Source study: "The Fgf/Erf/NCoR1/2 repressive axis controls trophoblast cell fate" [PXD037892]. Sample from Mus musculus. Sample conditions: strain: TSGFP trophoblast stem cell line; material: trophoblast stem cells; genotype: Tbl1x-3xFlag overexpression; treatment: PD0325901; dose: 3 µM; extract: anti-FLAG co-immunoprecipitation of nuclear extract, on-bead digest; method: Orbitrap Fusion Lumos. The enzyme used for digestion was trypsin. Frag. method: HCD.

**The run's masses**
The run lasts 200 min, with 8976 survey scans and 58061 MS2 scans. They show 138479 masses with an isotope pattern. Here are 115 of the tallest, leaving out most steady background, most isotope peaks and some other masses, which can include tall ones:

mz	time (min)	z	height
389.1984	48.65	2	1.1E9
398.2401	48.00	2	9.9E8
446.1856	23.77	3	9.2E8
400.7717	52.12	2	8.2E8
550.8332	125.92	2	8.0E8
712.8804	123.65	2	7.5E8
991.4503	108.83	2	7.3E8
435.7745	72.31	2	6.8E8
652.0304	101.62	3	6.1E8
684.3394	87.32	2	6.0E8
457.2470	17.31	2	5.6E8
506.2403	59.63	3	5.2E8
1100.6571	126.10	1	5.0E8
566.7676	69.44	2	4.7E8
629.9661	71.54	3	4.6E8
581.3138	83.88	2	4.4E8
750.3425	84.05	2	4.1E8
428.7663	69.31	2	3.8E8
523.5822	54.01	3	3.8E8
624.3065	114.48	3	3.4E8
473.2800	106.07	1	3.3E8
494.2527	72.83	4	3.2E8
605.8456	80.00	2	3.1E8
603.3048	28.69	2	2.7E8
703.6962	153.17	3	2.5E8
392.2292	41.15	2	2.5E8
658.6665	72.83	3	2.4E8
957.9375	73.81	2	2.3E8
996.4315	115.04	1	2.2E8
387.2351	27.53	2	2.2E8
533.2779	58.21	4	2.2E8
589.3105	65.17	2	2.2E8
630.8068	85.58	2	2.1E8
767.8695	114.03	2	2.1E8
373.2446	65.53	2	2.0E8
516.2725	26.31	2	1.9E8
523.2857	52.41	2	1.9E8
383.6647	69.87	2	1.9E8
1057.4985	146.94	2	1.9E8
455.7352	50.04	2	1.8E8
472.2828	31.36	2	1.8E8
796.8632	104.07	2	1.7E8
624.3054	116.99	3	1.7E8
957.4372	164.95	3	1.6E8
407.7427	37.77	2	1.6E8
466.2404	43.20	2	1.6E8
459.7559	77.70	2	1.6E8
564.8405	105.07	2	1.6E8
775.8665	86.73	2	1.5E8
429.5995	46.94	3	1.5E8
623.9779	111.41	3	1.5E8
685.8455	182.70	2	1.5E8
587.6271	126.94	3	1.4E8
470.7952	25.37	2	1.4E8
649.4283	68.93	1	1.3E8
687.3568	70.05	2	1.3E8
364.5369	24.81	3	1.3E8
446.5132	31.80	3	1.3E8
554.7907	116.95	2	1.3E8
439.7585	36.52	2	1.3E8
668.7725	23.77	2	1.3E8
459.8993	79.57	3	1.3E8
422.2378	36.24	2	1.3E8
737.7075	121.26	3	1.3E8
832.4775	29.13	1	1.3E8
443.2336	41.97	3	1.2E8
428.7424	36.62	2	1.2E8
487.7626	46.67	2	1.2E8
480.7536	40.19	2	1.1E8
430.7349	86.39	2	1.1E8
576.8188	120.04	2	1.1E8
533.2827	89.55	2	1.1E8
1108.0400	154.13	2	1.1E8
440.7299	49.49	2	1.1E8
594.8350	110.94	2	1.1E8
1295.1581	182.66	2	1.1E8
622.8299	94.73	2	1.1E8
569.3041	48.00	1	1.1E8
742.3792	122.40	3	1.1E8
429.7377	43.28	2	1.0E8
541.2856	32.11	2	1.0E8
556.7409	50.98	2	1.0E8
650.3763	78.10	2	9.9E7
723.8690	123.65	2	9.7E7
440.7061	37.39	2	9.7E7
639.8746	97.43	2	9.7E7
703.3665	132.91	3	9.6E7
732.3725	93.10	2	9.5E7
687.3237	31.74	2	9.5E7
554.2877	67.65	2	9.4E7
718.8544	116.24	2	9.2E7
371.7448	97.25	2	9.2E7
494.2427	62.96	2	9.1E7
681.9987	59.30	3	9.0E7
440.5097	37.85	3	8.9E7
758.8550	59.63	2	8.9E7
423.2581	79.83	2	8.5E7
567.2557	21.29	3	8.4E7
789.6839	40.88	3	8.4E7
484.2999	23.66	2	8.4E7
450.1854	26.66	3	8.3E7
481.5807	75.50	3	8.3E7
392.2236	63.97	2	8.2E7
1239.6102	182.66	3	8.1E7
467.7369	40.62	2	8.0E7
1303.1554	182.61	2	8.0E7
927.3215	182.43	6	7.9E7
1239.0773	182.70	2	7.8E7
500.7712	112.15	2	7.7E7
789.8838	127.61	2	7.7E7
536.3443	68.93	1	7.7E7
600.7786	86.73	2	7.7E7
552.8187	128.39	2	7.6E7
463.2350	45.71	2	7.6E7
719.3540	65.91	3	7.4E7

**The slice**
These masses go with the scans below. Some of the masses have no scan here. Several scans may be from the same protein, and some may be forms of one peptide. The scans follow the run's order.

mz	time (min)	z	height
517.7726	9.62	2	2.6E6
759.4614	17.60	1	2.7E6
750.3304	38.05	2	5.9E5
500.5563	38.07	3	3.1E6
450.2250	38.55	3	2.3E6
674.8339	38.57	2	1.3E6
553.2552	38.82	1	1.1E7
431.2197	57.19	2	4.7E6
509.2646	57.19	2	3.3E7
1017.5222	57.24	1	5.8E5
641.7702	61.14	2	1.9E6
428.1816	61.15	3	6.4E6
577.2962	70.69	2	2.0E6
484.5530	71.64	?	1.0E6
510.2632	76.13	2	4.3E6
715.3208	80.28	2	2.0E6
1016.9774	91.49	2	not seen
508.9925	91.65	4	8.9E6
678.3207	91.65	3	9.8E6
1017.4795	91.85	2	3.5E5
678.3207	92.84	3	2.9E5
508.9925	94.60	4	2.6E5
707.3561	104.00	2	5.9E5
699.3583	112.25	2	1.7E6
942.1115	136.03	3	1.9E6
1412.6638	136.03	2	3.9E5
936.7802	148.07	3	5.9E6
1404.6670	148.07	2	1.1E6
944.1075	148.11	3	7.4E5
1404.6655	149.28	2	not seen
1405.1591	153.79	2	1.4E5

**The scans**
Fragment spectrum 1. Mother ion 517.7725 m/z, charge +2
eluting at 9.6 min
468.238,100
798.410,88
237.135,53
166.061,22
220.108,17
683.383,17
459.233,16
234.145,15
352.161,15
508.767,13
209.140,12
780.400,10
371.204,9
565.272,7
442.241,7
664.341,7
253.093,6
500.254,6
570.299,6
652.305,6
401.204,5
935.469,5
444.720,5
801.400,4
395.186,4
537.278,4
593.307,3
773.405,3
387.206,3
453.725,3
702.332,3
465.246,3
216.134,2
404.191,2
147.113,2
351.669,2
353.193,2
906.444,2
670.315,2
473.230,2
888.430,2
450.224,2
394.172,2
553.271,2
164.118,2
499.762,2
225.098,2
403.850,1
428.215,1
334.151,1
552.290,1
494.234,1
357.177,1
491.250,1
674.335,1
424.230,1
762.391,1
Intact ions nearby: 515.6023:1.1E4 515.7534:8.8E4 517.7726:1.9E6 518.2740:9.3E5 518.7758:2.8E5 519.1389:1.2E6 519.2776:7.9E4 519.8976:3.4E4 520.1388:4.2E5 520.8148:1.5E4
Call: VHDLQAHSK (prob. 99%)
Identified fragments: 147.113 is y1 | 209.140 is a2 | 216.134 is y2-H2O | 225.098 is internal HS | 234.145 is y2 | 237.135 is b2 | 253.093 is internal HD | 334.151 is b3-H2O | 352.161 is b3 | 353.193 is y3-H2O | 357.177 is internal DLQ | 371.204 is y3 | 401.204 is b7^2 | 424.230 is y4-H2O | 428.215 is internal DLQA | 442.241 is y4 | 444.720 is b8^2 | 459.233 is y8-H2O^2 | 465.246 is b4 | 468.238 is y8^2 | 494.234 is internal HDLQ | 508.767 is precursor-H2O^2 | 552.290 is y5-H2O | 553.271 is y5-NH3 | 570.299 is y5 | 593.307 is b5 | 664.341 is b6 | 683.383 is y6 | 773.405 is a7 | 780.400 is y7-H2O | 798.410 is y7 | 801.400 is b7 | 888.430 is b8 | 935.469 is y8

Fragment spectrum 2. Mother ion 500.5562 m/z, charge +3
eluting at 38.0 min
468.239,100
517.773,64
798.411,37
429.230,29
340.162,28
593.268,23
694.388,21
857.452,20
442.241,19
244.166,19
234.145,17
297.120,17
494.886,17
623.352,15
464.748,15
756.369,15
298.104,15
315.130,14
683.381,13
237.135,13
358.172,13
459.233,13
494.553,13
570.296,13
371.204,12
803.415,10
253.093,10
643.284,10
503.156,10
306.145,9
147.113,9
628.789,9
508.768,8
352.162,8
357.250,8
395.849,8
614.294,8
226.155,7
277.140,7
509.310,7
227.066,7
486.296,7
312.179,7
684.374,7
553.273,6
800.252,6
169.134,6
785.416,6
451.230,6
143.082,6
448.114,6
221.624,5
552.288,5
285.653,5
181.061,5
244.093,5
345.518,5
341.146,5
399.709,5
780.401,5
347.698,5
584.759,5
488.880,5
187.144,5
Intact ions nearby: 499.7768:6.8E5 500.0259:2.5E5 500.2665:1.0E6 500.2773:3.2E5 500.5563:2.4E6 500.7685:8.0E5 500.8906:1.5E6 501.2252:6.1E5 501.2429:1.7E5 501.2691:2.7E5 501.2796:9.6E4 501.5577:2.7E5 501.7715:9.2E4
Relative to scan 1, this peptide measures about 465.12 Da heavier. Recurring here: scan 1's y1, y2, y3, y4, y5, y6, y7 and y8^2.
Call: QDAC(triox)VHDLQAHSK (prob. 90%)
Identified fragments: 147.113 is y1 | 221.624 is y4^2 | 227.066 is b2-NH3 | 234.145 is y2 | 237.135 is internal VH | 244.093 is b2 | 253.093 is internal HD | 277.140 is y5-NH3^2 | 285.653 is y5^2 | 297.120 is b3-H2O | 298.104 is b3-NH3 | 315.130 is b3 | 352.162 is internal VHD | 371.204 is y3 | 395.849 is y10^3 | 399.709 is y7^2 | 442.241 is y4 | 448.114 is b4-H2O | 459.233 is y8-H2O^2 | 468.239 is y8^2 | 494.553 is precursor-H2O^3 | 494.886 is precursor-NH3^3 | 503.156 is internal C(triox)VHD | 508.768 is y9-H2O^2 | 517.773 is y9^2 | 552.288 is y5-H2O | 553.273 is y5-NH3 | 570.296 is y5 | 584.759 is y10-NH3^2 | 593.268 is y10^2 | 628.789 is y11^2 | 683.381 is y6 | 780.401 is y7-H2O | 798.411 is y7 | 800.252 is b7-NH3

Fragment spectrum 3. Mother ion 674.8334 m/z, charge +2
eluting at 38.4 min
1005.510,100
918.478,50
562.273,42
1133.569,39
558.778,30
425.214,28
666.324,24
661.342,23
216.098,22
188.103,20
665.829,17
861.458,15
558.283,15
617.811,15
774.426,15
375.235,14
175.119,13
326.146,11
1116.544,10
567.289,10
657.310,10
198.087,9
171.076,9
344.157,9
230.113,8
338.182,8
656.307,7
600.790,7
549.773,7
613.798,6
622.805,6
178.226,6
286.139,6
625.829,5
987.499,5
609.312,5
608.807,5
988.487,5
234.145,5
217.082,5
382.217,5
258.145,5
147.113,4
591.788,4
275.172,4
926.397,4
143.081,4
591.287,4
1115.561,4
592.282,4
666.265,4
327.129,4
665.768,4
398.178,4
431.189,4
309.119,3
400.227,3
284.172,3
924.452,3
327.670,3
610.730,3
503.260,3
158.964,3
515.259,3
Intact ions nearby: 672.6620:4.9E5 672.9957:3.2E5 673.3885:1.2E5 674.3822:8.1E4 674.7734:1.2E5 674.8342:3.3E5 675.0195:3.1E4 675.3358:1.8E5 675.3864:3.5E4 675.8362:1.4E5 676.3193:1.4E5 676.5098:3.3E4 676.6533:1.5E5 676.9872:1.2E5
Call: NTQSGSLVHSYR (prob. 99%)
Identified fragments: 175.119 is y1 | 188.103 is a2 | 198.087 is b2-H2O | 216.098 is b2 | 230.113 is internal TQ | 258.145 is internal GSL | 326.146 is b3-H2O | 327.129 is b3-NH3 | 338.182 is y2 | 344.157 is b3 | 425.214 is y3 | 431.189 is b4 | 503.260 is y9^2 | 558.283 is y10-H2O^2 | 558.778 is y10-NH3^2 | 562.273 is y4 | 567.289 is y10^2 | 608.807 is y11-H2O^2 | 609.312 is y11-H2O^2 iso1 | 617.811 is y11^2 | 661.342 is y5 | 665.829 is precursor-H2O^2 | 666.324 is precursor-NH3^2 | 774.426 is y6 | 861.458 is y7 | 918.478 is y8 | 924.452 is b9 | 987.499 is y9-H2O | 988.487 is y9-NH3 | 1005.510 is y9 | 1115.561 is y10-H2O | 1116.544 is y10-NH3 | 1133.569 is y10

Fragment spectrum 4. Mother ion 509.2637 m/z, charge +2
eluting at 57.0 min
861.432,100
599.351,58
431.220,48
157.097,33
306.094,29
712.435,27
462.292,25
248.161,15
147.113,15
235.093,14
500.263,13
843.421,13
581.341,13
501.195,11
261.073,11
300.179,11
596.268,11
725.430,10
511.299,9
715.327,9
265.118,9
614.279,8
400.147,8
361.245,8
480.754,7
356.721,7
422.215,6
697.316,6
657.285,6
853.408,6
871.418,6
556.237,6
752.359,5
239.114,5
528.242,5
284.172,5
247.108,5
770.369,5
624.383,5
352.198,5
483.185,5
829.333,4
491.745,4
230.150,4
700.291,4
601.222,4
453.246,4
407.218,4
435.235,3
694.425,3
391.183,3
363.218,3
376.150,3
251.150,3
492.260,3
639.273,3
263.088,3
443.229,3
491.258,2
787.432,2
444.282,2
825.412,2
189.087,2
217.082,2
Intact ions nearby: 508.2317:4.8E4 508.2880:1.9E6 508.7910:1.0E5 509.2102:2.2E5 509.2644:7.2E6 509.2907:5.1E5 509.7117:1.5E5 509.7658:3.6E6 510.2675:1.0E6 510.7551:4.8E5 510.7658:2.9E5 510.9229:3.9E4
Call: GVC(mmts)IHTLTK (prob. 99%)
Identified fragments: 147.113 is y1 | 157.097 is b2 | 230.150 is y2-H2O | 235.093 is internal C(mmts)I-CO | 239.114 is internal HT | 248.161 is y2 | 251.150 is internal IH | 263.088 is internal C(mmts)I | 300.179 is y5^2 | 306.094 is b3 | 352.198 is internal IHT | 356.721 is y6^2 | 361.245 is y3 | 400.147 is internal C(mmts)IH | 422.215 is y7-H2O^2 | 431.220 is y7^2 | 444.282 is y4-H2O | 453.246 is internal HTLT | 462.292 is y4 | 480.754 is y8^2 | 500.263 is precursor-H2O^2 | 501.195 is internal C(mmts)IHT | 528.242 is a5 | 556.237 is b5 | 581.341 is y5-H2O | 599.351 is y5 | 639.273 is b6-H2O | 657.285 is b6 | 694.425 is y6-H2O | 712.435 is y6 | 752.359 is b7-H2O | 770.369 is b7 | 843.421 is y7-H2O | 853.408 is b8-H2O | 861.432 is y7 | 871.418 is b8

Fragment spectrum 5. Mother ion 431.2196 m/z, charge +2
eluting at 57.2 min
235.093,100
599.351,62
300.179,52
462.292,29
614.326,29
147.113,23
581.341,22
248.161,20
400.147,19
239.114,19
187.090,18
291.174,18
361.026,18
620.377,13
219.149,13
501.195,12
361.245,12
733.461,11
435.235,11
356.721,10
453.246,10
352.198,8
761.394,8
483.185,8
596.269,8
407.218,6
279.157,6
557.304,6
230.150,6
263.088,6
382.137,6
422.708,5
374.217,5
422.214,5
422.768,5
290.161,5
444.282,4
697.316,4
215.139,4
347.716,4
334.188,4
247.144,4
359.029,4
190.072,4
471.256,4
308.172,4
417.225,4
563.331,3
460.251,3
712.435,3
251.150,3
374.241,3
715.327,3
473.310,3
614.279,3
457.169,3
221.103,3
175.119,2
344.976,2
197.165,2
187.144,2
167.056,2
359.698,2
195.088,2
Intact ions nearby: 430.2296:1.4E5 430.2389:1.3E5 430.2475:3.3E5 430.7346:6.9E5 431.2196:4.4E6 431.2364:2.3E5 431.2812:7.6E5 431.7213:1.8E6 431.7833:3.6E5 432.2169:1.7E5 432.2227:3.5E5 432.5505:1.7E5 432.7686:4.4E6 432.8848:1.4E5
Relative to scan 4, the neutral mass is about 156.09 Da lighter. The two peak together, so the shorter may have broken off the longer in the ion source. Shared peaks include scan 4's y1, y2, y3, y4, y5, y5^2, y6 and y6^2. Shifted by that mass: scan 4's b5 to 400.147 (b3 here), b6 to 501.195 (b4 here), b7 to 614.279 (b5 here), b8 to 715.327 (b6 here).
Call: C(mmts)IHTLTK (prob. 99%)
Identified fragments: 147.113 is y1 | 187.144 is internal TL-CO | 215.139 is internal TL | 221.103 is internal HT-H2O | 230.150 is y2-H2O | 235.093 is a2 | 239.114 is internal HT | 248.161 is y2 | 251.150 is internal IH | 263.088 is b2 | 291.174 is y5-H2O^2 | 300.179 is y5^2 | 334.188 is internal IHT-H2O | 347.716 is y6-H2O^2 | 352.198 is internal IHT | 356.721 is y6^2 | 361.245 is y3 | 382.137 is b3-H2O | 400.147 is b3 | 422.214 is precursor-H2O^2 | 422.708 is precursor-NH3^2 | 444.282 is y4-H2O | 453.246 is internal HTLT | 462.292 is y4 | 483.185 is b4-H2O | 501.195 is b4 | 581.341 is y5-H2O | 596.269 is b5-H2O | 599.351 is y5 | 614.279 is b5 | 697.316 is b6-H2O | 712.435 is y6 | 715.327 is b6

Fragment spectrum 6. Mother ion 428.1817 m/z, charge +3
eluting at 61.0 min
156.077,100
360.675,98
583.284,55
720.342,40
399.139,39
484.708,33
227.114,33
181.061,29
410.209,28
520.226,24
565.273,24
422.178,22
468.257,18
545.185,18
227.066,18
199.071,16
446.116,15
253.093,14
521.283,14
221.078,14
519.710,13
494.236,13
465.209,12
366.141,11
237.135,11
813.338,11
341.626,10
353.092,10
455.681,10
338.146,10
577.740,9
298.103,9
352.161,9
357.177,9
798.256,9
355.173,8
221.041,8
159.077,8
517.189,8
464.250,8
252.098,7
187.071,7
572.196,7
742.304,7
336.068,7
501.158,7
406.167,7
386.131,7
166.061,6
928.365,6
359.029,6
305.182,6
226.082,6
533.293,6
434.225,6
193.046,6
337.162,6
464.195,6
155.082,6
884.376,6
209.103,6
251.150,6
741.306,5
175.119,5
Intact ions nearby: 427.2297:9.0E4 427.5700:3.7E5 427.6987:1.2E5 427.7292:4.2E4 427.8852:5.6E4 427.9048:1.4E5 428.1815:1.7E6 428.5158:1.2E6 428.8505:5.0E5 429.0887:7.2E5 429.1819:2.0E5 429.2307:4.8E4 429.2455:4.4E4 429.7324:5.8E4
Call: QDAC(mmts)VHDLQAH (prob. 99%)
Identified fragments: 156.077 is y1 | 159.077 is internal DA-CO | 187.071 is internal DA | 193.046 is internal AC(mmts)-CO | 209.103 is y2-H2O | 221.041 is internal AC(mmts) | 226.082 is b2-H2O | 227.066 is b2-NH3 | 227.114 is y2 | 237.135 is internal VH | 253.093 is internal HD | 298.103 is b3-NH3 | 336.068 is internal DAC(mmts) | 337.162 is y3-H2O | 338.146 is y3-NH3 | 341.626 is b6-H2O^2 | 352.161 is y6-NH3^2 | 355.173 is y3 | 357.177 is internal DLQ | 360.675 is y6^2 | 386.131 is internal C(mmts)VH | 399.139 is b7-H2O^2 | 410.209 is y7^2 | 422.178 is precursor-H2O^3 | 446.116 is b4-H2O | 455.681 is b8-H2O^2 | 468.257 is y4 | 484.708 is y8^2 | 494.236 is internal HDLQ | 501.158 is internal C(mmts)VHD | 519.710 is b9-H2O^2 | 520.226 is y9^2 | 545.185 is b5-H2O | 565.273 is y5-H2O | 577.740 is y10^2 | 583.284 is y5 | 720.342 is y6 | 798.256 is b7-NH3 | 928.365 is b8

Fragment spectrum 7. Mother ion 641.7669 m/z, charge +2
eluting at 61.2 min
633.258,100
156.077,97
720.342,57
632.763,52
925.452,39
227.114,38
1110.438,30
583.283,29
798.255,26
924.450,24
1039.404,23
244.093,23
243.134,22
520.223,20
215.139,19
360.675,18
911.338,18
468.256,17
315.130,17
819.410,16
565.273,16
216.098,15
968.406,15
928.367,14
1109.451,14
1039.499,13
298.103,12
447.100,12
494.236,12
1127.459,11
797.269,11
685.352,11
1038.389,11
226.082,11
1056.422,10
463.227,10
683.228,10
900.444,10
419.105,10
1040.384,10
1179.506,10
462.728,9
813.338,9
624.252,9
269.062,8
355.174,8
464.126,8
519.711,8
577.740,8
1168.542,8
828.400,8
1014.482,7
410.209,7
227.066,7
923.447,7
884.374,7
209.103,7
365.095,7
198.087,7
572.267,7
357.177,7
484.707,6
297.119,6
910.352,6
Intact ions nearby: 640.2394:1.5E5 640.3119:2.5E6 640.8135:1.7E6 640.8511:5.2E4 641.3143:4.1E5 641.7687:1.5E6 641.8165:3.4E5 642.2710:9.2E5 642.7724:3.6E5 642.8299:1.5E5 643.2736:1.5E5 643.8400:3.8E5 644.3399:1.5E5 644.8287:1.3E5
Same neutral mass as scan 6, at another charge and at about the same time. Shared peaks include that scan's y4, y5, y6, y6^2, y7^2, y8^2, y9^2 and y10^2.
Call: QDAC(mmts)VHDLQAH (prob. 99%)
Identified fragments: 156.077 is y1 | 209.103 is y2-H2O | 216.098 is a2 | 226.082 is b2-H2O | 227.066 is b2-NH3 | 227.114 is y2 | 244.093 is b2 | 297.119 is b3-H2O | 298.103 is b3-NH3 | 315.130 is b3 | 355.174 is y3 | 357.177 is internal DLQ | 360.675 is y6^2 | 410.209 is y7^2 | 447.100 is b4-NH3 | 464.126 is b4 | 468.256 is y4 | 484.707 is y8^2 | 494.236 is internal HDLQ | 519.711 is b9-H2O^2 | 520.223 is y9^2 | 565.273 is y5-H2O | 577.740 is y10^2 | 583.283 is y5 | 632.763 is precursor-H2O^2 | 633.258 is precursor-NH3^2 | 683.228 is b6-NH3 | 720.342 is y6 | 797.269 is b7-H2O | 798.255 is b7-NH3 | 819.410 is y7 | 910.352 is b8-H2O | 911.338 is b8-NH3 | 928.367 is b8 | 968.406 is y8 | 1039.404 is b9-NH3 | 1056.422 is b9 | 1109.451 is b10-H2O | 1110.438 is b10-NH3 | 1127.459 is b10

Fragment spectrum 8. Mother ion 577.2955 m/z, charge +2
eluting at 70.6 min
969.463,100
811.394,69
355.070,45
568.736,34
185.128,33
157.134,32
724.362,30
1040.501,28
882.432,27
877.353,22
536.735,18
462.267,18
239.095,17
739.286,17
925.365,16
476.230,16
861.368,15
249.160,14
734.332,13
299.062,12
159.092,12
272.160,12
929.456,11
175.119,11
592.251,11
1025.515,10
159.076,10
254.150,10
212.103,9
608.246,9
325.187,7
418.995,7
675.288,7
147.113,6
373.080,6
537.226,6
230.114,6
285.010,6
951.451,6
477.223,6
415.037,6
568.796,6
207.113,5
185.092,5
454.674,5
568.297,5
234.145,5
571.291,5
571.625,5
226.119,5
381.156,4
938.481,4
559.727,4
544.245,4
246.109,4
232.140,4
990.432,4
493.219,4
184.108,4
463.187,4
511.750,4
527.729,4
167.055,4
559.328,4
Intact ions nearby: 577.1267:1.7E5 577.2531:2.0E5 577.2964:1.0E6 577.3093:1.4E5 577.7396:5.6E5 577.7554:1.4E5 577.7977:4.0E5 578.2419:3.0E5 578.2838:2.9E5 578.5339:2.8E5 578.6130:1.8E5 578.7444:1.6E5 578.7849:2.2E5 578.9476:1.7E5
Call: LASASFDSTVR (prob. 99%)
Identified fragments: 157.134 is a2 | 159.076 is internal AS | 175.119 is y1 | 185.128 is b2 | 212.103 is internal ASA-H2O | 230.114 is internal ASA | 246.109 is internal SAS | 254.150 is b3-H2O | 272.160 is b3 | 325.187 is b4-H2O | 462.267 is y4 | 476.230 is y9-H2O^2 | 511.750 is y10-H2O^2 | 568.297 is precursor-H2O^2 | 568.796 is precursor-H2O^2 iso1 | 724.362 is y6 | 811.394 is y7 | 882.432 is y8 | 951.451 is y9-H2O | 969.463 is y9 | 1040.501 is y10

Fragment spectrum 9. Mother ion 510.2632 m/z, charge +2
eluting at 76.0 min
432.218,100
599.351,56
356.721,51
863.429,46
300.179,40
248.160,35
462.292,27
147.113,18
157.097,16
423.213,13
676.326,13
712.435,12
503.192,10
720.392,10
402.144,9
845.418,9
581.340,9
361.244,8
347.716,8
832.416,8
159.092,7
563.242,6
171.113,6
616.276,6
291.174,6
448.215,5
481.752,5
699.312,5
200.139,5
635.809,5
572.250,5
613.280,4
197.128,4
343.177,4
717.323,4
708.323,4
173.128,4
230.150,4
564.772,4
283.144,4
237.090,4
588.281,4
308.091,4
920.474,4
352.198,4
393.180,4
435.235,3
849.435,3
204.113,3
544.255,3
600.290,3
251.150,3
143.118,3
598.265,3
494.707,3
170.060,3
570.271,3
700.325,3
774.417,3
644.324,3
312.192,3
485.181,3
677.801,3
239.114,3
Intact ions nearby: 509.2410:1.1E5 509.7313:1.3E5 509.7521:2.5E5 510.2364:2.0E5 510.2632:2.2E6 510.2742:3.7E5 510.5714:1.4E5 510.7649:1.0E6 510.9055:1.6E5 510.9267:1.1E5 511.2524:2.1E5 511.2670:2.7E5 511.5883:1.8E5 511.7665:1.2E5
Against scan 4, this peptide measures about 2.00 Da heavier. Recurring here: that scan's y1, y2, y3, y4, y5, y5^2, y6 and y6^2. Moved by the same mass, divided by the ion's charge: that scan's b3 to 308.091, y7 to 863.429, y7^2 to 432.218, y8^2 to 481.752.
Call: GVC(triox)IHTLTK (prob. 90%)
Identified fragments: 147.113 is y1 | 157.097 is b2 | 230.150 is y2-H2O | 239.114 is internal HT | 248.160 is y2 | 251.150 is internal IH | 291.174 is y5-H2O^2 | 300.179 is y5^2 | 308.091 is b3 | 347.716 is y6-H2O^2 | 352.198 is internal IHT | 356.721 is y6^2 | 361.244 is y3 | 402.144 is internal C(triox)IH | 423.213 is y7-H2O^2 | 432.218 is y7^2 | 462.292 is y4 | 481.752 is y8^2 | 503.192 is internal C(triox)IHT | 581.340 is y5-H2O | 599.351 is y5 | 712.435 is y6 | 845.418 is y7-H2O | 863.429 is y7

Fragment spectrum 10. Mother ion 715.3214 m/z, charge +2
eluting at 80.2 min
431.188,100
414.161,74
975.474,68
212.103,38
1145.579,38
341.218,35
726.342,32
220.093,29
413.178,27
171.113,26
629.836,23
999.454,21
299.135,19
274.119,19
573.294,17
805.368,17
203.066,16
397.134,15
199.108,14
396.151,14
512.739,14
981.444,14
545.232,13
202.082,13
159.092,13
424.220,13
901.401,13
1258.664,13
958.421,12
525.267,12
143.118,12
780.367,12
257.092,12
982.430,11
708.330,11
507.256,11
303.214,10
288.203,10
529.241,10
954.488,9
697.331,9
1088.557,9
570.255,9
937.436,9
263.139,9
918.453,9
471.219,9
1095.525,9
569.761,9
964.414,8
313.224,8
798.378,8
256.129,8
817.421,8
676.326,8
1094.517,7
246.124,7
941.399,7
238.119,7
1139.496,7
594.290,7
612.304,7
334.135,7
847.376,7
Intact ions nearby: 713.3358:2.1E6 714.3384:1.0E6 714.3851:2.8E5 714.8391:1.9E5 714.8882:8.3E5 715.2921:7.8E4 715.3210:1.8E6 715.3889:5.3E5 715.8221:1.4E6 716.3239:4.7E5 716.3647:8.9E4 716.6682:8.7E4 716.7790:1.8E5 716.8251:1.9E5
Call: WSPTGPATSNPNSN (prob. 99%)
Identified fragments: 159.092 is immonium W | 171.113 is internal PT-CO | 199.108 is internal PT | 202.082 is y2-H2O | 203.066 is y2-NH3 | 212.103 is internal NP | 220.093 is y2 | 238.119 is internal PTG-H2O | 246.124 is a2 | 256.129 is internal PTG | 274.119 is b2 | 299.135 is internal SNP | 334.135 is y3 | 413.178 is y4-H2O | 414.161 is y4-NH3 | 424.220 is internal PTGPA | 431.188 is y4 | 471.219 is internal PATSN | 525.267 is internal PTGPAT | 529.241 is b5 | 545.232 is y5 | 697.331 is b7 | 780.367 is b8-H2O | 798.378 is b8 | 901.401 is y9 | 941.399 is y10-NH3 | 958.421 is y10 | 981.444 is b10-H2O | 982.430 is b10-NH3 | 999.454 is b10 | 1139.496 is y12-NH3

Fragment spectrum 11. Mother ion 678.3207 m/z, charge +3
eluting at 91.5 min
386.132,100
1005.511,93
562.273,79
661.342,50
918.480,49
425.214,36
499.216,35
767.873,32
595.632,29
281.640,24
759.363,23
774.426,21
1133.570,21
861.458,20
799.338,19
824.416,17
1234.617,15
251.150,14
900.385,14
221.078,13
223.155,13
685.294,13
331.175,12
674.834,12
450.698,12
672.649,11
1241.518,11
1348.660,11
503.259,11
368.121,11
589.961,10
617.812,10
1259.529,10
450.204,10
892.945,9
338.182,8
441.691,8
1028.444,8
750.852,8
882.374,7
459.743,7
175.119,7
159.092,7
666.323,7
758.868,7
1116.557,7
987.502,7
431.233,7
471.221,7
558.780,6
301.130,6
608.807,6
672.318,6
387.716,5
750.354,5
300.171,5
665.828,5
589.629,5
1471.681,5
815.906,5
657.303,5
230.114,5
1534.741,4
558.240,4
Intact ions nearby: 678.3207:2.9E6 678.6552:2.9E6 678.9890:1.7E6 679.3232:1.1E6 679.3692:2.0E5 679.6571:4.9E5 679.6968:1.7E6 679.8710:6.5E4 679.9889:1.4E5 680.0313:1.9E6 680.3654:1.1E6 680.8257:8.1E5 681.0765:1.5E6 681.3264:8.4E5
Against scan 3, the neutral mass is about 684.29 Da heavier. Shared peaks include that scan's y5, y6, y7, y8, y9, y9^2, y10 and y11^2. Moved by the same mass: that scan's b2 to 900.385 (b7 here), b3 to 1028.444 (b8 here).
Call: C(mmts)VHIWNTQSGSLVHSYR (prob. 99%)
Identified fragments: 159.092 is immonium W | 175.119 is y1 | 221.078 is a2 | 223.155 is internal HI-CO | 230.114 is internal TQ | 251.150 is internal HI | 281.640 is y4^2 | 300.171 is internal IW | 301.130 is internal WN | 331.175 is y5^2 | 338.182 is y2 | 368.121 is b3-H2O | 386.132 is b3 | 387.716 is y6^2 | 425.214 is y3 | 431.233 is y7^2 | 441.691 is b7-H2O^2 | 450.698 is b7^2 | 459.743 is y8^2 | 471.221 is a4 | 499.216 is b4 | 503.259 is y9^2 | 558.240 is b9^2 | 558.780 is y10-NH3^2 | 562.273 is y4 | 595.632 is y15^3 | 608.807 is y11-H2O^2 | 617.812 is y11^2 | 657.303 is a5 | 661.342 is y5 | 665.828 is y12-H2O^2 | 666.323 is y12-NH3^2 | 672.318 is precursor-H2O^3 | 672.649 is precursor-NH3^3 | 674.834 is y12^2 | 685.294 is b5 | 758.868 is y13-H2O^2 | 759.363 is y13-NH3^2 | 767.873 is y13^2 | 774.426 is y6 | 799.338 is b6 | 815.906 is y14-NH3^2 | 824.416 is y14^2 | 861.458 is y7 | 882.374 is b7-H2O | 892.945 is y15^2 | 900.385 is b7 | 918.480 is y8 | 987.502 is y9-H2O | 1005.511 is y9 | 1028.444 is b8 | 1133.570 is y10 | 1234.617 is y11 | 1241.518 is b11-H2O | 1259.529 is b11 | 1348.660 is y12 | 1471.681 is b13 | 1534.741 is y13

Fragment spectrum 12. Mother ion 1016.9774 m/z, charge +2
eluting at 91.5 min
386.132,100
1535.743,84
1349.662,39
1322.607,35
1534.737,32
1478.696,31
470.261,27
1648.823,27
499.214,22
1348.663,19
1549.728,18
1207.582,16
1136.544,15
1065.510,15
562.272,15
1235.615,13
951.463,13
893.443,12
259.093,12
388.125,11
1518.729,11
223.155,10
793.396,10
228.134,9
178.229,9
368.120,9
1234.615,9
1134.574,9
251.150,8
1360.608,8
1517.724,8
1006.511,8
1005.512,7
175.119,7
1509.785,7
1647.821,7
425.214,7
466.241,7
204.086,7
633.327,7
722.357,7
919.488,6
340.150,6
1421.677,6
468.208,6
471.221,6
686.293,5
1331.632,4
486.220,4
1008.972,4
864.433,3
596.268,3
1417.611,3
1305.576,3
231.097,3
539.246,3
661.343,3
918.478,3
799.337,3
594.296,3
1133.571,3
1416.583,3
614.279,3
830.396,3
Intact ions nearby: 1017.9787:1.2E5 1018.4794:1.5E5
Same neutral mass as scan 11, in a different charge state and at about the same time. Shared peaks include scan 11's y4, y5, y8, y9, y10, y11, y12 and y13.
Call: C(mmts)VHIWNTQSGSLVHSYR (prob. 99%)
Identified fragments: 175.119 is y1 | 368.120 is b3-H2O | 386.132 is b3 | 425.214 is y3 | 471.221 is a4 | 499.214 is b4 | 562.272 is y4 | 661.343 is y5 | 799.337 is b6 | 918.478 is y8 | 1005.512 is y9 | 1006.511 is y9 iso1 | 1133.571 is y10 | 1234.615 is y11 | 1331.632 is y12-NH3 | 1348.663 is y12 | 1517.724 is y13-NH3 | 1518.729 is y13-NH3 iso1 | 1534.737 is y13 | 1647.821 is y14

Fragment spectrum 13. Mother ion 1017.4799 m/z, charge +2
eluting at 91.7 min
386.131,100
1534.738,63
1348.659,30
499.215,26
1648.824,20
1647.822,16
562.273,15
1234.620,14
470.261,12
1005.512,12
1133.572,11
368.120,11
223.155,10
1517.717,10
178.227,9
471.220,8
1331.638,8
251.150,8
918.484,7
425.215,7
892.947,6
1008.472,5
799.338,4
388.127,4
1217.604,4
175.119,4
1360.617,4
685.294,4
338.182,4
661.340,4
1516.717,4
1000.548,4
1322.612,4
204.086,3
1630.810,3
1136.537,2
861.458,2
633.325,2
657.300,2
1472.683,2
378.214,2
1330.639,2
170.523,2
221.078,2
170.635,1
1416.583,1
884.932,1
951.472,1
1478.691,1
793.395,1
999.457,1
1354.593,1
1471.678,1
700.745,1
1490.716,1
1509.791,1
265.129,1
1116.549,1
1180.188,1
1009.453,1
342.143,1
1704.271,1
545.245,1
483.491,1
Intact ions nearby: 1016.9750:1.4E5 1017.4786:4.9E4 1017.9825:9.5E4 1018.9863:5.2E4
Call: C(mmts)VHIWNTQSGSLVHSYR isolated at M+1 (prob. 99%)
Identified fragments: 175.119 is y1 | 221.078 is a2 | 223.155 is internal HI-CO | 251.150 is internal HI | 338.182 is y2 | 368.120 is b3-H2O | 386.131 is b3 | 425.215 is y3 | 471.220 is a4 | 499.215 is b4 | 545.245 is y4-NH3 | 562.273 is y4 | 657.300 is a5 | 661.340 is y5 | 685.294 is b5 | 799.338 is b6 | 861.458 is y7 | 892.947 is y15^2 | 918.484 is y8 | 1005.512 is y9 | 1008.472 is precursor-NH3^2 | 1116.549 is y10-NH3 | 1133.572 is y10 | 1234.620 is y11 | 1330.639 is y12-H2O | 1331.638 is y12-NH3 | 1348.659 is y12 | 1354.593 is b12-H2O | 1471.678 is b13 | 1472.683 is b13 iso1 | 1516.717 is y13-H2O | 1517.717 is y13-NH3 | 1534.738 is y13 | 1630.810 is y14-NH3 | 1647.822 is y14 | 1648.824 is y14 iso1

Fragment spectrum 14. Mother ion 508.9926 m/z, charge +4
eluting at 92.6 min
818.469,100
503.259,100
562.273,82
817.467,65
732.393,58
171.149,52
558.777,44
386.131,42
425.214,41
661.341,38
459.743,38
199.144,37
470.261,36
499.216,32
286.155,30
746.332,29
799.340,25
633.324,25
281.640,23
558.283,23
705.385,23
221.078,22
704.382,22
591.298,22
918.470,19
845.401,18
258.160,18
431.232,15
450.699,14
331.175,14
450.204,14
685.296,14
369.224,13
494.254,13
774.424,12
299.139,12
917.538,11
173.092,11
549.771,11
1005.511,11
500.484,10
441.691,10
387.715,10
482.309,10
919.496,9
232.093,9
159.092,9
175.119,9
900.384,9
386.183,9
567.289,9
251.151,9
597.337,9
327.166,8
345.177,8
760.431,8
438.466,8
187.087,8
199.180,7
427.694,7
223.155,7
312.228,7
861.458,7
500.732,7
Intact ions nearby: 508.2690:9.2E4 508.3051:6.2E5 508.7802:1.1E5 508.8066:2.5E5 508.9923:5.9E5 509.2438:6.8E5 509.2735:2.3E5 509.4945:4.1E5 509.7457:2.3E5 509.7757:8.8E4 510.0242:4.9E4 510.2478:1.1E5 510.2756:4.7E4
Same neutral mass as scan 11, in a different charge state. Recurring here: that scan's y5^2, y6, y6^2, y7, y7^2, y8^2, y9 and y9^2.
Call: C(mmts)VHIWNTQSGSLVHSYR (prob. 99%)
Identified fragments: 159.092 is immonium W | 175.119 is y1 | 221.078 is a2 | 223.155 is internal HI-CO | 232.093 is internal SGS | 251.151 is internal HI | 281.640 is y4^2 | 331.175 is y5^2 | 345.177 is internal SGSL | 386.131 is b3 | 387.715 is y6^2 | 425.214 is y3 | 431.232 is y7^2 | 441.691 is b7-H2O^2 | 450.699 is b7^2 | 459.743 is y8^2 | 494.254 is y9-H2O^2 | 499.216 is b4 | 503.259 is y9^2 | 558.283 is y10-H2O^2 | 558.777 is y10-NH3^2 | 562.273 is y4 | 567.289 is y10^2 | 661.341 is y5 | 685.296 is b5 | 774.424 is y6 | 799.340 is b6 | 861.458 is y7 | 900.384 is b7 | 1005.511 is y9

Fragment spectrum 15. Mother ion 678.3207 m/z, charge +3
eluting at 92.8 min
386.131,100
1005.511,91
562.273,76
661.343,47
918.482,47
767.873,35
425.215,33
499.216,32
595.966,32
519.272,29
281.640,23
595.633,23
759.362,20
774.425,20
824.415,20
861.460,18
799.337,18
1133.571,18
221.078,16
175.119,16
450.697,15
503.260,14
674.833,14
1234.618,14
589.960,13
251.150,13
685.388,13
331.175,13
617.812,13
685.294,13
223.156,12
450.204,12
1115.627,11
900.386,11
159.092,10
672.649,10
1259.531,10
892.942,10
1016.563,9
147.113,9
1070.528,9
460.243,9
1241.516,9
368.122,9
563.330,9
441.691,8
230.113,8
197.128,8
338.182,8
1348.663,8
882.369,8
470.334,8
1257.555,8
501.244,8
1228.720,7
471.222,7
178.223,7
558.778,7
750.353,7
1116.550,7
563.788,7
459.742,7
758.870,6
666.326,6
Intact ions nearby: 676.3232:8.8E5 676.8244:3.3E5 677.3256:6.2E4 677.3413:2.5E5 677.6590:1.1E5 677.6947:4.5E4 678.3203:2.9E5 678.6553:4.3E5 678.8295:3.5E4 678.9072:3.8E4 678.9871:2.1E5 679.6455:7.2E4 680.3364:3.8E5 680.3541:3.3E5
The same precursor as scan 11. Recurring here: that scan's y11, y11^2, y12, y12^2, y13^2, y14^2, y15^2 and y15^3.
Call: C(mmts)VHIWNTQSGSLVHSYR (prob. 99%)
Identified fragments: 159.092 is immonium W | 175.119 is y1 | 221.078 is a2 | 223.156 is internal HI-CO | 230.113 is internal TQ | 251.150 is internal HI | 281.640 is y4^2 | 331.175 is y5^2 | 338.182 is y2 | 368.122 is b3-H2O | 386.131 is b3 | 425.215 is y3 | 441.691 is b7-H2O^2 | 450.697 is b7^2 | 459.742 is y8^2 | 471.222 is a4 | 499.216 is b4 | 503.260 is y9^2 | 558.778 is y10-NH3^2 | 562.273 is y4 | 595.633 is y15^3 | 595.966 is y15^3 iso1 | 617.812 is y11^2 | 661.343 is y5 | 666.326 is y12-NH3^2 | 672.649 is precursor-NH3^3 | 674.833 is y12^2 | 685.294 is b5 | 758.870 is y13-H2O^2 | 759.362 is y13-NH3^2 | 767.873 is y13^2 | 774.425 is y6 | 799.337 is b6 | 824.415 is y14^2 | 861.460 is y7 | 882.369 is b7-H2O | 892.942 is y15^2 | 900.386 is b7 | 918.482 is y8 | 1005.511 is y9 | 1116.550 is y10-NH3 | 1133.571 is y10 | 1234.618 is y11 | 1241.516 is b11-H2O | 1259.531 is b11 | 1348.663 is y12

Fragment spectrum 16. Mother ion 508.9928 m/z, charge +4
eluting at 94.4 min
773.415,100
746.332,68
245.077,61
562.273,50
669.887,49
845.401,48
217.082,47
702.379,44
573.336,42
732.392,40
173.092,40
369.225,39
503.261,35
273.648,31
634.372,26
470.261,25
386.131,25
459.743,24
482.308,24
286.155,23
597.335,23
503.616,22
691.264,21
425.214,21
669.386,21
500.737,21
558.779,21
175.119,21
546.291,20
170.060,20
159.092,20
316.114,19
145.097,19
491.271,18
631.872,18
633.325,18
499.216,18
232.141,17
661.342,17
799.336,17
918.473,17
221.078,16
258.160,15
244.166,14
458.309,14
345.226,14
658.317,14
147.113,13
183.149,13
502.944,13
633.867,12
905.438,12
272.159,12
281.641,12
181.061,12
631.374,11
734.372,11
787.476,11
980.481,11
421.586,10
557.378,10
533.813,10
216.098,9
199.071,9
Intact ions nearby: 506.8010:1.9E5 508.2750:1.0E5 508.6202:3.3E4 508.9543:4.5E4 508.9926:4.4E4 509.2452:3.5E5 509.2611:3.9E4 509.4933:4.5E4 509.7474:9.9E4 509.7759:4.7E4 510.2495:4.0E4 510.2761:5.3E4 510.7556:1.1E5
The same precursor as scan 14, but 2 min later. The peaks in common include scan 14's b6, y1, y3, y4, y4^2, y5, y8^2 and y9^2.
Call: C(mmts)VHIWNTQSGSLVHSYR (prob. 99%)
Identified fragments: 159.092 is immonium W | 175.119 is y1 | 221.078 is a2 | 281.641 is y4^2 | 386.131 is b3 | 425.214 is y3 | 459.743 is y8^2 | 499.216 is b4 | 503.261 is y9^2 | 558.779 is y10-NH3^2 | 562.273 is y4 | 661.342 is y5 | 799.336 is b6 | 918.473 is y8

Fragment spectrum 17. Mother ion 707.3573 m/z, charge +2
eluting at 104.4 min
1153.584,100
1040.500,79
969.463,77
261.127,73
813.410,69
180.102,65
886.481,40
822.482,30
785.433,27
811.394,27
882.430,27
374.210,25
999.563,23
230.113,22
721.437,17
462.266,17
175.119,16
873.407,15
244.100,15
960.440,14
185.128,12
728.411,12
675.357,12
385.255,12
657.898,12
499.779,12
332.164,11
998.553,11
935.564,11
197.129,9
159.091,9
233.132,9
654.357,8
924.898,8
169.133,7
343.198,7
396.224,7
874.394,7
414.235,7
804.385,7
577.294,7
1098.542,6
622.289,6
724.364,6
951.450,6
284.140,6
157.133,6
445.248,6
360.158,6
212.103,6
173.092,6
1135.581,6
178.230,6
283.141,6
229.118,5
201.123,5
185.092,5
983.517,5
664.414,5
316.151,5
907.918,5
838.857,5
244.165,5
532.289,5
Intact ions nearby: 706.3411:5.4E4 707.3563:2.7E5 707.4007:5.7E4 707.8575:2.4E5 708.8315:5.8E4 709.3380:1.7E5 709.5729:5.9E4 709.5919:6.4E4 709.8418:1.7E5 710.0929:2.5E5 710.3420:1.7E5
Call: LM(ox)LASASFDSTVR (prob. 50%); IM(ox)LASASFDSTVR (prob. 50%)
Identified fragments for the first candidate: 157.133 is internal LA-CO | 175.119 is y1 | 185.128 is internal LA | 197.129 is b2-CH4SO | 201.123 is internal TV | 212.103 is internal ASA-H2O | 230.113 is internal ASA | 233.132 is a2 | 261.127 is b2 | 332.164 is internal M(ox)LA | 343.198 is internal LASA | 374.210 is b3 | 445.248 is b4 | 462.266 is y4 | 577.294 is y5 | 675.357 is precursor-CH4SO^2 | 724.364 is y6 | 811.394 is y7 | 882.430 is y8 | 951.450 is y9-H2O | 969.463 is y9 | 1040.500 is y10 | 1135.581 is y11-H2O | 1153.584 is y11

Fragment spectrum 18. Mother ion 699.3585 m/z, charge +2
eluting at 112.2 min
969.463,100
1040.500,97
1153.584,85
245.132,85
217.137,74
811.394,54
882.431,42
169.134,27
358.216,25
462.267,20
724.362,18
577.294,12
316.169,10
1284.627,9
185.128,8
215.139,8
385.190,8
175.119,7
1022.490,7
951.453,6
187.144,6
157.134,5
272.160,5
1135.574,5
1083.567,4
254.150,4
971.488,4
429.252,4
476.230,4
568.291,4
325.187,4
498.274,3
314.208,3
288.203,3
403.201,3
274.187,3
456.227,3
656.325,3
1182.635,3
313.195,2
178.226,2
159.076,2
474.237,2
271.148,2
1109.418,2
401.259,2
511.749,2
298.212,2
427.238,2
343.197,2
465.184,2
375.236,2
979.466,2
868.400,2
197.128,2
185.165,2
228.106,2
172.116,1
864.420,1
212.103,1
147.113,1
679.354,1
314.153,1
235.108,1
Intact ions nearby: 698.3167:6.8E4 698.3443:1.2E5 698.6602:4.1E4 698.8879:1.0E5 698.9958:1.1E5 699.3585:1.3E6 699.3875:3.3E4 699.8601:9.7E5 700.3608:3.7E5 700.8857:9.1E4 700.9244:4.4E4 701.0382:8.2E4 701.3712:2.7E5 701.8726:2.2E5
Call: LMLASASFDSTVR (prob. 50%); IMLASASFDSTVR (prob. 50%)
Identified fragments for the first candidate: 157.134 is internal LA-CO | 159.076 is internal AS | 175.119 is y1 | 185.128 is internal LA | 217.137 is a2 | 235.108 is internal SF | 245.132 is b2 | 254.150 is internal LAS-H2O | 272.160 is internal LAS | 274.187 is y2 | 316.169 is internal MLA | 343.197 is internal LASA | 358.216 is b3 | 375.236 is y3 | 401.259 is a4 | 403.201 is internal MLAS | 429.252 is b4 | 462.267 is y4 | 476.230 is y9-H2O^2 | 498.274 is b5-H2O | 511.749 is y10-H2O^2 | 568.291 is y11-H2O^2 | 577.294 is y5 | 724.362 is y6 | 811.394 is y7 | 864.420 is y8-H2O | 882.431 is y8 | 951.453 is y9-H2O | 969.463 is y9 | 1022.490 is y10-H2O | 1040.500 is y10 | 1135.574 is y11-H2O | 1153.584 is y11 | 1284.627 is y12

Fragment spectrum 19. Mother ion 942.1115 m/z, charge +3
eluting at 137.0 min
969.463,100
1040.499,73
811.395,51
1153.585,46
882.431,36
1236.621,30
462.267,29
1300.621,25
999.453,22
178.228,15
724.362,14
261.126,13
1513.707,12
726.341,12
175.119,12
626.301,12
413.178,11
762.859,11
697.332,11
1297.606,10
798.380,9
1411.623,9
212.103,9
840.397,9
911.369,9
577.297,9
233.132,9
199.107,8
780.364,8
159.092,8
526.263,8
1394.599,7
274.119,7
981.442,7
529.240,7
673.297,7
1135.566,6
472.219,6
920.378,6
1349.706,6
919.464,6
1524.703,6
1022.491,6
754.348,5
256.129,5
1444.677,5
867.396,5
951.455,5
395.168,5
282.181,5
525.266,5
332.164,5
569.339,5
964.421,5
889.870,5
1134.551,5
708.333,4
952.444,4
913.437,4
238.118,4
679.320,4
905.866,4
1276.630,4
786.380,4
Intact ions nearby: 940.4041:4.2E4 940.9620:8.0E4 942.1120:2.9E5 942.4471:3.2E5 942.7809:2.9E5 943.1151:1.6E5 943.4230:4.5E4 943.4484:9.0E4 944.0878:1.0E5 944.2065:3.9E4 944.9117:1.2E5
Compared with scan 10, the neutral mass is about 1394.68 Da heavier. The peaks in common include that scan's b2, b5, b7, b8 and b10.
Call: WSPTGPATSNPNSNIM(ox)LASASFDSTVR (prob. 99%)
Identified fragments: 159.092 is immonium W | 175.119 is y1 | 199.107 is internal PT | 212.103 is internal NP | 233.132 is internal IM(ox)-CO | 238.118 is internal PTG-H2O | 256.129 is internal PTG | 261.126 is internal IM(ox) | 274.119 is b2 | 332.164 is internal M(ox)LA | 413.178 is internal SNPN | 462.267 is y4 | 472.219 is b4 | 525.266 is internal PTGPAT | 526.263 is internal PNSNI | 529.240 is b5 | 577.297 is y5 | 673.297 is internal PNSNIM(ox) | 679.320 is b7-H2O | 697.332 is b7 | 724.362 is y6 | 780.364 is b8-H2O | 798.380 is b8 | 811.395 is y7 | 867.396 is b9-H2O | 882.431 is y8 | 913.437 is y17^2 | 951.455 is y9-H2O | 952.444 is y9-NH3 | 969.463 is y9 | 981.442 is b10-H2O | 999.453 is b10 | 1022.491 is y10-H2O | 1040.499 is y10 | 1135.566 is y11-H2O | 1153.585 is y11 | 1236.621 is y12-CH4SO | 1300.621 is y12 | 1349.706 is y13-CH4SO | 1394.599 is b14-NH3 | 1411.623 is b14 | 1524.703 is b15

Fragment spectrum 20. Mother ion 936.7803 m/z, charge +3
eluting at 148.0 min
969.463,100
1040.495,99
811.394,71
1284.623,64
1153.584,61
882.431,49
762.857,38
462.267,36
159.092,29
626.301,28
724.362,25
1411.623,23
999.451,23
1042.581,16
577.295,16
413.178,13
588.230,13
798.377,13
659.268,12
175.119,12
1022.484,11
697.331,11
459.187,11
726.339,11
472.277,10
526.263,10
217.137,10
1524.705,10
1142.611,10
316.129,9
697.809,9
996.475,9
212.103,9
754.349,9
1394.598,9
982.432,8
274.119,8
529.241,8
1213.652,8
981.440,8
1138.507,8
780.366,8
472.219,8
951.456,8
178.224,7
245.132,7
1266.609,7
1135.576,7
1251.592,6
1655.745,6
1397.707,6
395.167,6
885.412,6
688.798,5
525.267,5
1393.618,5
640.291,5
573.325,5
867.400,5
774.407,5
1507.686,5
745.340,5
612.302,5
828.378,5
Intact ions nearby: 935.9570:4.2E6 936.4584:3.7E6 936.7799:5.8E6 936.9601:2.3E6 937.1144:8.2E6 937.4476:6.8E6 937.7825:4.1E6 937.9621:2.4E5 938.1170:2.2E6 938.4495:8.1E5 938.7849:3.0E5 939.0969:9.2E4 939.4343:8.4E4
Against scan 19, the neutral mass is about 15.99 Da lighter. The peaks in common include scan 19's y4, y5, y6, y7, y8, y9, y10 and y11. Shifted by that mass: scan 19's y12 to 1284.623.
Call: WSPTGPATSNPNSNIMLASASFDSTVR (prob. 99%)
Identified fragments: 159.092 is immonium W | 175.119 is y1 | 212.103 is internal NP | 217.137 is internal IM-CO | 245.132 is internal IM | 274.119 is b2 | 413.178 is internal SNPN | 462.267 is y4 | 472.219 is b4 | 525.267 is internal PTGPAT | 526.263 is internal PNSNI | 529.241 is b5 | 577.295 is y5 | 697.331 is b7 | 724.362 is y6 | 780.366 is b8-H2O | 798.377 is b8 | 811.394 is y7 | 867.400 is b9-H2O | 882.431 is y8 | 885.412 is b9 | 951.456 is y9-H2O | 969.463 is y9 | 981.440 is b10-H2O | 982.432 is b10-NH3 | 999.451 is b10 | 1022.484 is y10-H2O | 1040.495 is y10 | 1135.576 is y11-H2O | 1153.584 is y11 | 1266.609 is y12-H2O | 1284.623 is y12 | 1393.618 is b14-H2O | 1394.598 is b14-NH3 | 1397.707 is y13 | 1411.623 is b14 | 1507.686 is b15-NH3 | 1524.705 is b15 | 1655.745 is b16

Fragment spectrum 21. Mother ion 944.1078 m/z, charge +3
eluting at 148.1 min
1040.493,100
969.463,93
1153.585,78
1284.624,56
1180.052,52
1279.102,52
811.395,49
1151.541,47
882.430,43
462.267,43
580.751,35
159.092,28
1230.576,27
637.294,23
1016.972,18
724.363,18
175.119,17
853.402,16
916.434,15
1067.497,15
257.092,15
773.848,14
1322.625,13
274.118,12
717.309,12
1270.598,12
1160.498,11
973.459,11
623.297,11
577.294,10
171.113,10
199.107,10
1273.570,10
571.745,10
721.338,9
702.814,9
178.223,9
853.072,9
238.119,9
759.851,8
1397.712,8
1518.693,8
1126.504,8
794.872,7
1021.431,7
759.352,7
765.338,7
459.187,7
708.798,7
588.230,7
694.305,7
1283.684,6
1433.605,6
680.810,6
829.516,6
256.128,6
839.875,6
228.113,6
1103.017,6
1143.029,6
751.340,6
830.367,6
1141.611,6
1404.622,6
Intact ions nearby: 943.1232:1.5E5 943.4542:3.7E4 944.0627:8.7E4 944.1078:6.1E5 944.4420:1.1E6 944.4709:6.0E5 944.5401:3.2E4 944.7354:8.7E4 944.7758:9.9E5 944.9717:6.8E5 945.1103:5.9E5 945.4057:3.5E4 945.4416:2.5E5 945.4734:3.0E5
Call: unassigned

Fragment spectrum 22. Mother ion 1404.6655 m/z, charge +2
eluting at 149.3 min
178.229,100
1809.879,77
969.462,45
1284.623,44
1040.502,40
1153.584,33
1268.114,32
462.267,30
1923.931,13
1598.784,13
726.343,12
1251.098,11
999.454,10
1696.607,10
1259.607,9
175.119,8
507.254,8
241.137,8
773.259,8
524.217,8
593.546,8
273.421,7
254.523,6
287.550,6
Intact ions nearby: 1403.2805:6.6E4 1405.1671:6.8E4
Same neutral mass as scan 20, in a different charge state. Recurring here: scan 20's b10, y1, y4, y9, y10, y11 and y12.
Call: WSPTGPATSNPNSNIMLASASFDSTVR (prob. 90%)
Identified fragments: 175.119 is y1 | 462.267 is y4 | 969.462 is y9 | 999.454 is b10 | 1040.502 is y10 | 1153.584 is y11 | 1259.607 is y25-NH3^2 | 1268.114 is y25^2 | 1284.623 is y12 | 1598.784 is y15 | 1809.879 is y17 | 1923.931 is y18

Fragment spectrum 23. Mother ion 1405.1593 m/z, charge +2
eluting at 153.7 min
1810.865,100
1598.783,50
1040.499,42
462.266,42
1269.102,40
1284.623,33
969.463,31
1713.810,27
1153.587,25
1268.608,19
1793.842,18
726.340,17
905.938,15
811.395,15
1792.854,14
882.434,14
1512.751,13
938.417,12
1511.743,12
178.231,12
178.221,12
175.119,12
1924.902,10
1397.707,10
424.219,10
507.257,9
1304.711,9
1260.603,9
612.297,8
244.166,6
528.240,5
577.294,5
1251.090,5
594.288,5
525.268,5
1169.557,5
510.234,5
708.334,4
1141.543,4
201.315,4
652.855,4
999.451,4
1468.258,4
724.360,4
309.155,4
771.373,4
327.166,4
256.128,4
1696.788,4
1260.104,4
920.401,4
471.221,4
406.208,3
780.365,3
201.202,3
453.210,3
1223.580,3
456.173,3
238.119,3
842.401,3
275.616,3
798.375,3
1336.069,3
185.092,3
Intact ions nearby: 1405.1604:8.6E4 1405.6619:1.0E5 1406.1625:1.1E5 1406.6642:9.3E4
Compared with scan 20, this peptide measures about 0.98 Da heavier. Recurring here: scan 20's y6, y7, y8, y9, y10, y11, y12 and y13.
Call: WSPTGPATSNPN(deam)SNIMLASASFDSTVR (prob. 95%)
Identified fragments: 175.119 is y1 | 185.092 is internal SP | 238.119 is internal PTG-H2O | 256.128 is internal PTG | 327.166 is internal TGPA | 424.219 is internal PTGPA | 462.266 is y4 | 471.221 is internal PATSN | 525.268 is internal PTGPAT | 577.294 is y5 | 724.360 is y6 | 780.365 is b8-H2O | 798.375 is b8 | 811.395 is y7 | 882.434 is y8 | 905.938 is y17^2 | 969.463 is y9 | 999.451 is b10 | 1040.499 is y10 | 1153.587 is y11 | 1169.557 is y23^2 | 1268.608 is y25^2 | 1269.102 is y25^2 iso1 | 1284.623 is y12 | 1397.707 is y13 | 1511.743 is y14 | 1512.751 is y14 iso1 | 1598.783 is y15 | 1696.788 is y16-NH3 | 1713.810 is y16 | 1792.854 is y17-H2O | 1793.842 is y17-NH3 | 1810.865 is y17 | 1924.902 is y18

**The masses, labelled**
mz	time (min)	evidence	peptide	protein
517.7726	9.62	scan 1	VHDLQAHSK	Tbl1x
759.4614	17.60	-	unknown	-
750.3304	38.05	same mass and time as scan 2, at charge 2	QDAC(triox)VHDLQAHSK	Tbl1x
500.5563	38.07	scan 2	QDAC(triox)VHDLQAHSK	Tbl1x
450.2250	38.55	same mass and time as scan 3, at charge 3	NTQSGSLVHSYR	Tbl1x
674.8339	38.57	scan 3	NTQSGSLVHSYR	Tbl1x
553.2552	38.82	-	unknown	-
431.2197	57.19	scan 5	C(mmts)IHTLTK	Tbl1x (or a close relative)
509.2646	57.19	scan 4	GVC(mmts)IHTLTK	Tbl1x
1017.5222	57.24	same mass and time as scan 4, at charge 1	GVC(mmts)IHTLTK	Tbl1x
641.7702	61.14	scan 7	QDAC(mmts)VHDLQAH	Tbl1x
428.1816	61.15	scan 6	QDAC(mmts)VHDLQAH	Tbl1x
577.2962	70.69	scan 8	LASASFDSTVR	Tbl1x (or a close relative)
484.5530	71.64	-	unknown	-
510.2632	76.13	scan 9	GVC(triox)IHTLTK	Tbl1x
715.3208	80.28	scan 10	WSPTGPATSNPNSN	Tbl1x
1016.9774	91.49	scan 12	C(mmts)VHIWNTQSGSLVHSYR	Tbl1x
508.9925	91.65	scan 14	C(mmts)VHIWNTQSGSLVHSYR	Tbl1x
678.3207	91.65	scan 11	C(mmts)VHIWNTQSGSLVHSYR	Tbl1x
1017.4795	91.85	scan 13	C(mmts)VHIWNTQSGSLVHSYR isolated at M+1	Tbl1x
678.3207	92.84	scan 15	C(mmts)VHIWNTQSGSLVHSYR	Tbl1x
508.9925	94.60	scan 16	C(mmts)VHIWNTQSGSLVHSYR	Tbl1x
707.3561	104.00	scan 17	LM(ox)LASASFDSTVR (I or L uncertain)	Tbl1x (or a close relative)
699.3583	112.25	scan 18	LMLASASFDSTVR (I or L uncertain)	Tbl1x (or a close relative)
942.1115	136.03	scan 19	WSPTGPATSNPNSNIM(ox)LASASFDSTVR	Tbl1x
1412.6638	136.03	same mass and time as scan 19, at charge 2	WSPTGPATSNPNSNIM(ox)LASASFDSTVR	Tbl1x
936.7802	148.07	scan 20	WSPTGPATSNPNSNIMLASASFDSTVR	Tbl1x
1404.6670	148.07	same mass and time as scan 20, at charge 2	WSPTGPATSNPNSNIMLASASFDSTVR	Tbl1x
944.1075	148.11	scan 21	unknown	-
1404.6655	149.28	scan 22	WSPTGPATSNPNSNIMLASASFDSTVR	Tbl1x
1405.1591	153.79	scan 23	WSPTGPATSNPN(deam)SNIMLASASFDSTVR	Tbl1x

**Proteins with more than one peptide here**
- Scans 1, 2, 3, 4, 5, 6, 7, 8, 9, 10, 11, 12, 13, 14, 15, 16, 17, 18, 19, 20, 22 and 23: 11 peptides of F-box-like/WD repeat-containing protein TBL1X (Tbl1x, Q9QXE7). These scans cover residues 393-405, 412-438, 445-453 and 478-494 of its 527 residues. 3 of the peptides could also come from a close relative.